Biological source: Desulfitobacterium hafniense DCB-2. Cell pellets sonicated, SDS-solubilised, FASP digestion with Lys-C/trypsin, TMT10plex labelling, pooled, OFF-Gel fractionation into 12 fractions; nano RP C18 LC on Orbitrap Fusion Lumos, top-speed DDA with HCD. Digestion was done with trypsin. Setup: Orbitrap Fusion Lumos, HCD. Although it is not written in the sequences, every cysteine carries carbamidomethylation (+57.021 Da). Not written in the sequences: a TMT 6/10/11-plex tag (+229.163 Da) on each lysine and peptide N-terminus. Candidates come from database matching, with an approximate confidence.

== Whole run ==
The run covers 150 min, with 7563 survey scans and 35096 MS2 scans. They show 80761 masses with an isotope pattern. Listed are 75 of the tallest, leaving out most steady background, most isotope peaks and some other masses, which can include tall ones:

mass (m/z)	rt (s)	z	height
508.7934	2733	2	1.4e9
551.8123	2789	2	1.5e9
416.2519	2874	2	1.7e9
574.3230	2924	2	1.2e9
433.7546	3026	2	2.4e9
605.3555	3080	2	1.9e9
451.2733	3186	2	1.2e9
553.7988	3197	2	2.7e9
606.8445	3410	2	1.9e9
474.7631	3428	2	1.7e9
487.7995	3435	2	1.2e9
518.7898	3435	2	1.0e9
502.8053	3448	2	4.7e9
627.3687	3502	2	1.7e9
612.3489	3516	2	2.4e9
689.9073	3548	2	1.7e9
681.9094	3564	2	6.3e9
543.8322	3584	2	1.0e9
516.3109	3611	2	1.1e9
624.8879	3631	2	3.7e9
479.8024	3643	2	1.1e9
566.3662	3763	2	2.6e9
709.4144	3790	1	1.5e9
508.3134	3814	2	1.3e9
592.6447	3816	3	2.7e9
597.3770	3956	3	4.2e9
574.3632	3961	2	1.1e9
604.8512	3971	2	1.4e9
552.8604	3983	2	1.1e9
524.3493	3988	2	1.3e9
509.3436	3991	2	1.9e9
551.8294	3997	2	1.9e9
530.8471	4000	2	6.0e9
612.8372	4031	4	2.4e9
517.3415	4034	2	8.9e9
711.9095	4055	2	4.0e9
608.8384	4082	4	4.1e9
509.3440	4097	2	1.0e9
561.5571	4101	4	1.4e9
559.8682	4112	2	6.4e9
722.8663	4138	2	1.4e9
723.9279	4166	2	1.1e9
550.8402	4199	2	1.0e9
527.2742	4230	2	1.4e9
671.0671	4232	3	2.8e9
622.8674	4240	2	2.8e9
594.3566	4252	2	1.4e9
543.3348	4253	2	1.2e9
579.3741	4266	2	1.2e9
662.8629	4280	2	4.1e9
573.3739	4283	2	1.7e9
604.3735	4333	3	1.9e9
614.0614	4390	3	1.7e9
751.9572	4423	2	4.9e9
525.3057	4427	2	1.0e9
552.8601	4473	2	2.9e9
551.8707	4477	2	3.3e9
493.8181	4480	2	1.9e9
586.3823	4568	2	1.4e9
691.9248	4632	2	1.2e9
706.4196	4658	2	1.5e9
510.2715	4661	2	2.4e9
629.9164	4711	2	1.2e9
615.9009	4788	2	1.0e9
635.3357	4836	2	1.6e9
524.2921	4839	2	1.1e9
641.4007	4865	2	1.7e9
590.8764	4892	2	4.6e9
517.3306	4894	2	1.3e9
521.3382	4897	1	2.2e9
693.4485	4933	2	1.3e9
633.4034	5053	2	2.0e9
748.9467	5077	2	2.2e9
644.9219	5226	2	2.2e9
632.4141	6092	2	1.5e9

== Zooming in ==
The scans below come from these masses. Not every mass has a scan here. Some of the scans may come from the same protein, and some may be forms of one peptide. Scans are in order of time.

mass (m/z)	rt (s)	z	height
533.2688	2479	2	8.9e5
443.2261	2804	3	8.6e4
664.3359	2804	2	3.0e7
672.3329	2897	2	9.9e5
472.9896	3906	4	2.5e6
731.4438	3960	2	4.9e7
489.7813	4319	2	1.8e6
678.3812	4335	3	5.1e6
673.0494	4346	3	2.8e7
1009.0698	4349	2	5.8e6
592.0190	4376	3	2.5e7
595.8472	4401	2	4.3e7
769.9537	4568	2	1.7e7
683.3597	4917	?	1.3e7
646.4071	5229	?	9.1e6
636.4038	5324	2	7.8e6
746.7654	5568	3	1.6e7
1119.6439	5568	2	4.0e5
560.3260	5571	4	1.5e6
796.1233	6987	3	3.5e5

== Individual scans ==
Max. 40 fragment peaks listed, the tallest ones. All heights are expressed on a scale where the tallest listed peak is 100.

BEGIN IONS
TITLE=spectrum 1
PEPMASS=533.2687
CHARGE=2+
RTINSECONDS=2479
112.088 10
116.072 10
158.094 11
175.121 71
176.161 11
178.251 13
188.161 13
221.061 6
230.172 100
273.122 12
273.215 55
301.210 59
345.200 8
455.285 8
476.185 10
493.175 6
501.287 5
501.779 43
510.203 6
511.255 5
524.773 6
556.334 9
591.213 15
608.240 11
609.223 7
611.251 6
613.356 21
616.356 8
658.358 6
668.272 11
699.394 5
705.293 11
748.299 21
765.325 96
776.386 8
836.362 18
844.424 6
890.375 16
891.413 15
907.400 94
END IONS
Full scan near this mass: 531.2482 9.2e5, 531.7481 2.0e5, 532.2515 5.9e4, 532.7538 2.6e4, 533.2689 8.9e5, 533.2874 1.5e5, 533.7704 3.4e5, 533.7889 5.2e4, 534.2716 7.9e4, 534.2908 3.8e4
Candidate: APGTGM[Dioxidation]DR
Reliability: very likely, 90%
Assignments:
- R-NH3 immonium, 112.09
- y1-NH3, 158.09
- y1, 175.12
- int GM[Dioxidation], 221.06
- tag ion, 230.17
- y2-NH3, 273.12
- a1, 273.22
- b1, 301.21
- b3, 455.29
- int PGTGM[Dioxidation], 476.19
- y4-NH3, 493.18
- y4, 510.20
- b4, 556.33
- int PGTGM[Dioxidation]D, 591.21
- y5, 611.25
- b5, 613.36
- y6, 668.27
- y7-NH3, 748.30
- y7, 765.33
- b6, 776.39
- b7, 891.41

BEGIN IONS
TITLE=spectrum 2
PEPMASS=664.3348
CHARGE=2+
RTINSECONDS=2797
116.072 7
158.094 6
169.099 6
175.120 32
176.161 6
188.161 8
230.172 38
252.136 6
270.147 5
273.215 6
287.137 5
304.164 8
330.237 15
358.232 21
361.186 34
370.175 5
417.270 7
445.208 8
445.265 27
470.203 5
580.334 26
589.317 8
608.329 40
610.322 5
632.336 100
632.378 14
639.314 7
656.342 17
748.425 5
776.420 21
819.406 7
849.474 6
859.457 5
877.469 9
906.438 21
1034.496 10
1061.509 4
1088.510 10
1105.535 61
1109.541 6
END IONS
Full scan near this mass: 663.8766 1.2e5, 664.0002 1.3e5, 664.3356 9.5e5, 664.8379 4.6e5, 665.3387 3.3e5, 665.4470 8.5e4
Candidate: QSYPATM[Oxidation]ER
Reliability: near certain, 99%
Assignments:
- y1-NH3, 158.09
- y1, 175.12
- tag ion, 230.17
- int PAT-H2O, 252.14
- int PAT, 270.15
- y2-NH3, 287.14
- y2, 304.16
- a1, 330.24
- b1, 358.23
- a2, 417.27
- b2, 445.27
- a3, 580.33
- b3, 608.33
- precursor-CH4SO^2, 632.34
- y6-CH4SO, 656.34
- a5, 748.43
- b5, 776.42
- y7-CH4SO, 819.41
- a6, 849.47
- b6-H2O, 859.46
- b6, 877.47
- y8-CH4SO, 906.44

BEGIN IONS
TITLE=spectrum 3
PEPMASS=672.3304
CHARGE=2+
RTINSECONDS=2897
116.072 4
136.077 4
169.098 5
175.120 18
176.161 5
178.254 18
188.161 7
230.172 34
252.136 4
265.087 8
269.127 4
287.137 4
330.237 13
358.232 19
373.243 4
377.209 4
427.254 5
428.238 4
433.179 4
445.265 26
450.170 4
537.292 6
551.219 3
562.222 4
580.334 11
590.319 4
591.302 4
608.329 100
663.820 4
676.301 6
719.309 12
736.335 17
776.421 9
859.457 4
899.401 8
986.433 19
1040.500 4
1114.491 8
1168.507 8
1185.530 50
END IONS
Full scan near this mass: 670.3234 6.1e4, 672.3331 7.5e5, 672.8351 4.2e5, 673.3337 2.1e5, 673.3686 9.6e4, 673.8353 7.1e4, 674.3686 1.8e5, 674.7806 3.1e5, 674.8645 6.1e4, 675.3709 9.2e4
Compared with scan 2, this peptide measures about 15.99 Da heavier. The peaks in common include scan 2's b1, b2, b3, b5 and y1.
Candidate: QSYPATM[Dioxidation]ER
Reliability: very likely, 90%
Assignments:
- Y immonium, 136.08
- int PA, 169.10
- y1, 175.12
- tag ion, 230.17
- int TM[Dioxidation], 265.09
- y2-NH3, 287.14
- a1, 330.24
- b1, 358.23
- b2-H2O, 427.25
- b2-NH3, 428.24
- int PATM[Dioxidation], 433.18
- b2, 445.27
- y3-NH3, 450.17
- y4-NH3, 551.22
- int PATM[Dioxidation]E, 562.22
- a3, 580.33
- b3-H2O, 590.32
- b3-NH3, 591.30
- b3, 608.33
- precursor-NH3^2, 663.82
- y6-NH3, 719.31
- y6, 736.34
- b5, 776.42
- b6-H2O, 859.46
- y7, 899.40
- y8, 986.43
- b7, 1040.50

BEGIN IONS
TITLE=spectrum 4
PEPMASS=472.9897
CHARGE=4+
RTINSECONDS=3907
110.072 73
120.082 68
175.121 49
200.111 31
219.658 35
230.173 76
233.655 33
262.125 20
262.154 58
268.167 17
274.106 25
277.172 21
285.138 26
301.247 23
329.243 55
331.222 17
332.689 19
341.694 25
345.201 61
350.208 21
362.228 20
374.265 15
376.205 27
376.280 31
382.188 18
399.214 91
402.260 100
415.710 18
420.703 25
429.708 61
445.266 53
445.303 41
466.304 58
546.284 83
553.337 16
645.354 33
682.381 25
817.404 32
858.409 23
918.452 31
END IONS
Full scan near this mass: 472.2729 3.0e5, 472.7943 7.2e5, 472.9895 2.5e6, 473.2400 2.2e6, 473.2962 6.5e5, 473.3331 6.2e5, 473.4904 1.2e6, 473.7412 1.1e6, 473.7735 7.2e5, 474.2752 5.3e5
Candidate: unidentified

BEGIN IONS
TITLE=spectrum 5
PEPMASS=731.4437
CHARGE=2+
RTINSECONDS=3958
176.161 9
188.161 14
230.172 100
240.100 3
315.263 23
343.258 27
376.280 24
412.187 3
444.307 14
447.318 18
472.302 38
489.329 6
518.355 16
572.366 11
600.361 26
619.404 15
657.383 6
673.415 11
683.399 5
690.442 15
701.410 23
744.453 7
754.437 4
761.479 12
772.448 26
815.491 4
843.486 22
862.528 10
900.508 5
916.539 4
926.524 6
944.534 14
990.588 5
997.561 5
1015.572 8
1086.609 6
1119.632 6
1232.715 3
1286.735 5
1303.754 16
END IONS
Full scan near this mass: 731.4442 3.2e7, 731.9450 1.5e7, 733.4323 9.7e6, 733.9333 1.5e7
Candidate: LEQTAATAAK
Reliability: near certain, 99%
Assignments:
- tag ion, 230.17
- a1, 315.26
- b1, 343.26
- y1, 376.28
- a2, 444.31
- y2, 447.32
- b2, 472.30
- y3, 518.36
- a3, 572.37
- b3, 600.36
- y4, 619.40
- y5-NH3, 673.42
- b4-H2O, 683.40
- y5, 690.44
- b4, 701.41
- y6-NH3, 744.45
- b5-H2O, 754.44
- y6, 761.48
- b5, 772.45
- a6, 815.49
- b6, 843.49
- y7, 862.53
- a7, 916.54
- b7-H2O, 926.52
- b7, 944.53
- y8, 990.59
- b8-H2O, 997.56
- b8, 1015.57
- b9, 1086.61
- y9, 1119.63

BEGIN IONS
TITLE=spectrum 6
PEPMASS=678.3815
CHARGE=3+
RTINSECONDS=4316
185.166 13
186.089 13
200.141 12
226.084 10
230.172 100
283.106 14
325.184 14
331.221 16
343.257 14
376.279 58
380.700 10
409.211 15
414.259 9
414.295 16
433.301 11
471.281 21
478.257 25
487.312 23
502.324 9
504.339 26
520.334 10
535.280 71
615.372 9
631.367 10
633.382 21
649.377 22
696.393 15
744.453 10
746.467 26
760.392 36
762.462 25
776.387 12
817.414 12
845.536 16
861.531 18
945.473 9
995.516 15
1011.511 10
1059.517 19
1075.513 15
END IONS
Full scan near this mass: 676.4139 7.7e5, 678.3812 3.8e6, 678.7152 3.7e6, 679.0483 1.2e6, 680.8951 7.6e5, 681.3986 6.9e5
Candidate: not identified

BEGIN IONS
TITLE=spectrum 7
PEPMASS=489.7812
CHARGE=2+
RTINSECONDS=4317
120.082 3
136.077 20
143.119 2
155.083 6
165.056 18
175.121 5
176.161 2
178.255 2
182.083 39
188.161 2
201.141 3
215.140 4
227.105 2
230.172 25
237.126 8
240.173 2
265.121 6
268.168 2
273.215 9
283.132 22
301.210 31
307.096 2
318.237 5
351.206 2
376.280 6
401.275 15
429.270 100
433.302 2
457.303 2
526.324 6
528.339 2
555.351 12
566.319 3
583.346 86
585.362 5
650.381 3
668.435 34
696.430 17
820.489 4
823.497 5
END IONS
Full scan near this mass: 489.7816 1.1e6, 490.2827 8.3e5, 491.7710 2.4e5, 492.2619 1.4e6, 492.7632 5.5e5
Candidate: AQPGITY
Reliability: near certain, 99%
Assignments:
- Y immonium, 136.08
- int PG, 155.08
- y1, 182.08
- int IT, 215.14
- tag ion, 230.17
- y2-H2O, 265.12
- int PGI, 268.17
- a1, 273.22
- y2, 283.13
- b1, 301.21
- a2, 401.28
- b2, 429.27
- b3, 526.32
- a4, 555.35
- b4-NH3, 566.32
- b4, 583.35
- a5, 668.44
- b5, 696.43

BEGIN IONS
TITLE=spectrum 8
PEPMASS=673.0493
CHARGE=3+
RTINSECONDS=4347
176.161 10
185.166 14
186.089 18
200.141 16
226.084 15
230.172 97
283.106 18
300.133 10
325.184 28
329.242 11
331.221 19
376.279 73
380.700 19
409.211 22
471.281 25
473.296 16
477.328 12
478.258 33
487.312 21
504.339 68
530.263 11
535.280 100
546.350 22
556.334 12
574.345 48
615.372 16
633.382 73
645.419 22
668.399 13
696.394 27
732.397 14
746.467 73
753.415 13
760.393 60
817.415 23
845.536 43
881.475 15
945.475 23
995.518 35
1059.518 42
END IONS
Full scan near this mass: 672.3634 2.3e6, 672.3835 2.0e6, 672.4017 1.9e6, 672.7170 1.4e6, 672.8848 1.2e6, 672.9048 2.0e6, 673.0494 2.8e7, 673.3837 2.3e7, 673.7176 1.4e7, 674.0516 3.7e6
Candidate: TM[Oxidation]GPQGQNIVIEQK
Reliability: near certain, 99%
Assignments:
- int QG, 186.09
- tag ion, 230.17
- int GQN, 300.13
- b1, 331.22
- y1, 376.28
- b3-CH4SO, 471.28
- b2, 478.26
- y2-NH3, 487.31
- y2, 504.34
- b3, 535.28
- y3-H2O, 615.37
- y3, 633.38
- b5-CH4SO, 696.39
- a5, 732.40
- y4, 746.47
- b6-CH4SO, 753.42
- b5, 760.39
- b6, 817.42
- y5, 845.54
- b7-CH4SO, 881.48
- b7, 945.48
- b8-CH4SO, 995.52
- b8, 1059.52

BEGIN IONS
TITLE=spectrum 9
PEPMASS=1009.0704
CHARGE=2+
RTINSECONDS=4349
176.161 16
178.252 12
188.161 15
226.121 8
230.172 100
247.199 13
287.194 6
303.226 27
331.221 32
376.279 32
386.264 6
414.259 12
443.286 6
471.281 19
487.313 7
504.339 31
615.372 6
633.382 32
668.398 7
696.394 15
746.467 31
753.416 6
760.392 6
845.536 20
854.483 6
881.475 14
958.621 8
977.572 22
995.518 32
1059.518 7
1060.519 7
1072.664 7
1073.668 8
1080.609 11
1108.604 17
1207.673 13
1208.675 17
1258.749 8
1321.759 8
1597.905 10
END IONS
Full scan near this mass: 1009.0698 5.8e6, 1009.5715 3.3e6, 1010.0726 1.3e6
The same neutral mass as scan 8, in a different charge state and at about the same time. Shared peaks include scan 8's b1, b5, b8, y1, y2, y3, y4 and y5.
Candidate: TM[Oxidation]GPQGQNIVIEQK
Reliability: near certain, 99%
Assignments:
- tag ion, 230.17
- a1, 303.23
- b1, 331.22
- y1, 376.28
- b2-CH4SO, 414.26
- b3-CH4SO, 471.28
- y2-NH3, 487.31
- y2, 504.34
- y3-H2O, 615.37
- y3, 633.38
- b5-CH4SO, 696.39
- y4, 746.47
- b6-CH4SO, 753.42
- b5, 760.39
- y5, 845.54
- b7-CH4SO, 881.48
- y6, 958.62
- b8-CH4SO, 995.52
- b8, 1059.52
- b8+i, 1060.52
- y7, 1072.66
- y7+i, 1073.67
- b9-CH4SO, 1108.60
- b10-CH4SO, 1207.67
- b10-CH4SO+i, 1208.68

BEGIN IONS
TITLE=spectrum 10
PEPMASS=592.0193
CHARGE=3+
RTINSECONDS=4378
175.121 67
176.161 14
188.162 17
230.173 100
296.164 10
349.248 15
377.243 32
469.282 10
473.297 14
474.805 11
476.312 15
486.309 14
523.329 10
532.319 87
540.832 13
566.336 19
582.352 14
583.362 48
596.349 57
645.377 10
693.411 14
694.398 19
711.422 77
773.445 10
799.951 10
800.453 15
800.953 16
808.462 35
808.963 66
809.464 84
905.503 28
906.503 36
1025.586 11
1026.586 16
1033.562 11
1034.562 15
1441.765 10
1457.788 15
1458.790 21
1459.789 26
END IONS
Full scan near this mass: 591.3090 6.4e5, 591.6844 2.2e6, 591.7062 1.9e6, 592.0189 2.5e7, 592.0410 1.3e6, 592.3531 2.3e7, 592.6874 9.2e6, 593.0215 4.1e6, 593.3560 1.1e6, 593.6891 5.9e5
Candidate: FVDKDQPPTIR
Reliability: near certain, 99%
Assignments:
- y1, 175.12
- tag ion, 230.17
- int PPT, 296.16
- a1, 349.25
- b1, 377.24
- y4-NH3, 469.28
- int DK, 473.30
- b4^2, 474.81
- b2, 476.31
- y4, 486.31
- b5^2, 532.32
- y5-NH3, 566.34
- y5, 583.36
- b6^2, 596.35
- y6-H2O, 693.41
- y6-NH3, 694.40
- y6, 711.42

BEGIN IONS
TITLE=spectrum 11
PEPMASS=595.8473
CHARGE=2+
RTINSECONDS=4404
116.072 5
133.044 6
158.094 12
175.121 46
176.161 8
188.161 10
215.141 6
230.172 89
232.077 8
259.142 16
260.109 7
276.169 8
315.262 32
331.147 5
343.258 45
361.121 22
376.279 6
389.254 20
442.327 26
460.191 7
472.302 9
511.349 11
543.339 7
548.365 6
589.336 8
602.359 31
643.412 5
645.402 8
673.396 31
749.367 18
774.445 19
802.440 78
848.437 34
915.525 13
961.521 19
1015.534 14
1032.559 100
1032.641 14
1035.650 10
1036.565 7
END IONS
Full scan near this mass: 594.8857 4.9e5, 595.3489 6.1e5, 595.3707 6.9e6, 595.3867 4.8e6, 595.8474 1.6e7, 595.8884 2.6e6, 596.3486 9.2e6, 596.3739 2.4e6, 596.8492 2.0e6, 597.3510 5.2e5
Candidate: LVCAEITR
Reliability: near certain, 99%
Assignments:
- C(cam) immonium, 133.04
- y1-NH3, 158.09
- y1, 175.12
- int IT, 215.14
- tag ion, 230.17
- int CA, 232.08
- y2-NH3, 259.14
- int VC, 260.11
- y2, 276.17
- a1, 315.26
- int VCA, 331.15
- b1, 343.26
- int CAE, 361.12
- y3, 389.25
- b2, 442.33
- int VCAE, 460.19
- y5, 589.34
- b3, 602.36
- a4, 645.40
- b4, 673.40
- y6, 749.37
- a5, 774.45
- b5, 802.44
- y7, 848.44
- b6, 915.53

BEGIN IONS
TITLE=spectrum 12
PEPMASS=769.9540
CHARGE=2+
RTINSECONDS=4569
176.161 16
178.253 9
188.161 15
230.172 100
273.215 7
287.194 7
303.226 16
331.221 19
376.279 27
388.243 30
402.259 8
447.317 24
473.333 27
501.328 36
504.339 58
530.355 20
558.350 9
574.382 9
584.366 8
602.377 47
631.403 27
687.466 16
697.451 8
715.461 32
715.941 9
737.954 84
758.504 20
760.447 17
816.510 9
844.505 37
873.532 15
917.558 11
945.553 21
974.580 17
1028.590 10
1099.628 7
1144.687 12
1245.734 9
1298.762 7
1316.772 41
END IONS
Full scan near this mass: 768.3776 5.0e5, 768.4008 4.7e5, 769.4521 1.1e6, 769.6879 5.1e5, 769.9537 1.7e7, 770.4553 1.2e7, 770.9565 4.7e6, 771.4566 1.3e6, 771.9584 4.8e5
Candidate: TGLTLETM[Oxidation]AK
Reliability: near certain, 99%
Assignments:
- tag ion, 230.17
- a1, 303.23
- b1, 331.22
- y1, 376.28
- b2, 388.24
- y2, 447.32
- a3, 473.33
- b3, 501.33
- y3-CH4SO, 530.36
- a4, 574.38
- b4-H2O, 584.37
- b4, 602.38
- y4-CH4SO, 631.40
- a5, 687.47
- b5-H2O, 697.45
- b5, 715.46
- precursor-CH4SO^2, 737.95
- y5-CH4SO, 760.45
- a6, 816.51
- b6, 844.51
- y6-CH4SO, 873.53
- a7, 917.56
- b7, 945.55
- y7-CH4SO, 974.58
- b8-CH4SO, 1028.59
- b9-CH4SO, 1099.63
- y9-CH4SO, 1144.69

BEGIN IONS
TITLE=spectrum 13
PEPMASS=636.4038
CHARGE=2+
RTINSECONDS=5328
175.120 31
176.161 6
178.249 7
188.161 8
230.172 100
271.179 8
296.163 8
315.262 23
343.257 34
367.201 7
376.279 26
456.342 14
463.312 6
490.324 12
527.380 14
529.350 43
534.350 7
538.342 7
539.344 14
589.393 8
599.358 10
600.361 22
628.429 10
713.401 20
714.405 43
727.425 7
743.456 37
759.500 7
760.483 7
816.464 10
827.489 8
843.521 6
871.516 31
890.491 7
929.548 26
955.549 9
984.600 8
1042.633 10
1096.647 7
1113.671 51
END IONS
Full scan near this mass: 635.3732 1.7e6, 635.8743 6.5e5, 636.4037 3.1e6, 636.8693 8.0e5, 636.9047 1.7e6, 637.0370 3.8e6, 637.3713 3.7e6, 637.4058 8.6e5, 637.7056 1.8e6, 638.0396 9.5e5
Candidate: ILATDQIIR
Reliability: near certain, 99%
Assignments:
- y1, 175.12
- tag ion, 230.17
- y2-NH3, 271.18
- a1, 315.26
- b1, 343.26
- b2, 456.34
- b3, 527.38
- y4, 529.35
- b4, 628.43
- b5, 743.46
- y7, 816.46
- a6, 843.52
- b6, 871.52
- y8, 929.55
- b7, 984.60

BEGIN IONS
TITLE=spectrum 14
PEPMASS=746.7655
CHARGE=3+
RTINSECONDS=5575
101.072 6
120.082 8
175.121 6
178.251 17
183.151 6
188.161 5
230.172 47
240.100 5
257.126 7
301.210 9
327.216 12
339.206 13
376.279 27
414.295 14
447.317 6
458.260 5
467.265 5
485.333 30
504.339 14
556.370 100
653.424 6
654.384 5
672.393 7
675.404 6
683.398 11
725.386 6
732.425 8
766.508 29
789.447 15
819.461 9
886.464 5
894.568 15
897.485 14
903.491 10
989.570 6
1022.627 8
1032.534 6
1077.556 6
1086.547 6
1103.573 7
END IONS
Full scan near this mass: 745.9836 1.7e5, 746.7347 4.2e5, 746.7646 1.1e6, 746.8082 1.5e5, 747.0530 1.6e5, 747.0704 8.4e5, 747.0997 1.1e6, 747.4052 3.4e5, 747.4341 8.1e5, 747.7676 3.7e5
Candidate: ALAAPLQQIAENGGGNGAK
Reliability: near certain, 99%
Assignments:
- Q immonium, 101.07
- tag ion, 230.17
- int QQ, 257.13
- b1, 301.21
- int PLQ, 339.21
- y1, 376.28
- b2, 414.30
- y2, 447.32
- int PLQQ, 467.27
- b3, 485.33
- y3, 504.34
- b4, 556.37
- b5, 653.42
- y5, 675.40
- y6, 732.43
- b6, 766.51
- y7, 789.45
- y8-NH3, 886.46
- b7, 894.57
- y8, 903.49
- b8, 1022.63
- y9, 1032.53
- y10-NH3, 1086.55
- y10, 1103.57

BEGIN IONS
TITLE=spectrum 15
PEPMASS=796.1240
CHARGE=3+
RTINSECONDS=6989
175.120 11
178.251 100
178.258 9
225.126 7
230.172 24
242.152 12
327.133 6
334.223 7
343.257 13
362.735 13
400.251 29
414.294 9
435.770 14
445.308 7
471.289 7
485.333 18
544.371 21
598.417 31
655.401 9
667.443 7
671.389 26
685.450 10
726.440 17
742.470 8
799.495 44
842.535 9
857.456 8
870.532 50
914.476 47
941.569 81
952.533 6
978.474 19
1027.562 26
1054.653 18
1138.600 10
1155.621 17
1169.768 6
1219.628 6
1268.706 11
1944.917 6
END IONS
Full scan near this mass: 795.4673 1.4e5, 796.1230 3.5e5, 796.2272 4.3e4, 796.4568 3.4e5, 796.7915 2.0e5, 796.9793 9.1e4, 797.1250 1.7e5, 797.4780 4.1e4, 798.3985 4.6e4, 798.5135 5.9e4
Candidate: IAALSGGAAIIQIGADTQM[Oxidation]ALR
Reliability: near certain, 99%
Assignments:
- y1, 175.12
- tag ion, 230.17
- int IQ, 242.15
- b1, 343.26
- b2, 414.29
- b3, 485.33
- b4, 598.42
- b5-H2O, 667.44
- y6-CH4SO, 671.39
- b5, 685.45
- b6, 742.47
- b7, 799.50
- a8, 842.54
- y8-CH4SO, 857.46
- b8, 870.53
- y9-CH4SO, 914.48
- b9, 941.57
- y9, 978.47
- y10-CH4SO, 1027.56
- b10, 1054.65
- y11-CH4SO, 1155.62
- y11, 1219.63
- y12-CH4SO, 1268.71

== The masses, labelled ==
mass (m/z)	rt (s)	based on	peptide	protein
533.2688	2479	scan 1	APGTGM[Dioxidation]DR	60 kDa chaperonin (B8FVZ4)
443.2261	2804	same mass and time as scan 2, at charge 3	QSYPATM[Oxidation]ER	60 kDa chaperonin (B8FVZ4)
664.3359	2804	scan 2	QSYPATM[Oxidation]ER	60 kDa chaperonin (B8FVZ4)
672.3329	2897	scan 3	QSYPATM[Dioxidation]ER	60 kDa chaperonin (B8FVZ4)
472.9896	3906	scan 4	no label	-
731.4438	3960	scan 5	LEQTAATAAK	60 kDa chaperonin (B8FVZ4)
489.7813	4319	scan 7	AQPGITY	60 kDa chaperonin (B8FVZ4)
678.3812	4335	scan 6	no label	-
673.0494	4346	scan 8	TM[Oxidation]GPQGQNIVIEQK	60 kDa chaperonin (B8FVZ4)
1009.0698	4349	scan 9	TM[Oxidation]GPQGQNIVIEQK	60 kDa chaperonin (B8FVZ4)
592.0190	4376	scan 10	FVDKDQPPTIR	60 kDa chaperonin (B8FVZ4)
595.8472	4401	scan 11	LVCAEITR	60 kDa chaperonin (B8FVZ4)
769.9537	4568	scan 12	TGLTLETM[Oxidation]AK	60 kDa chaperonin (B8FVZ4)
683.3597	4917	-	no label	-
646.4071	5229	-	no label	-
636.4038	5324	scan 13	ILATDQIIR	60 kDa chaperonin (B8FVZ4)
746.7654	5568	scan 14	ALAAPLQQIAENGGGNGAK	60 kDa chaperonin (B8FVZ4)
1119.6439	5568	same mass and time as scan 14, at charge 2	ALAAPLQQIAENGGGNGAK	60 kDa chaperonin (B8FVZ4)
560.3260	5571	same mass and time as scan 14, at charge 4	ALAAPLQQIAENGGGNGAK	60 kDa chaperonin (B8FVZ4)
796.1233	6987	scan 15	IAALSGGAAIIQIGADTQM[Oxidation]ALR	60 kDa chaperonin (B8FVZ4)

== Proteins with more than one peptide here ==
- Scans 1, 2, 3, 5, 7, 8, 9, 10, 11, 12, 13, 14 and 15: 11 peptides of 60 kDa chaperonin (Dhaf_0716, B8FVZ4). These scans cover residues 6-12, 34-47, 130-156, 206-216, 222-230, 280-287, 307-316, 371-392 and 448-466 of its 541 residues.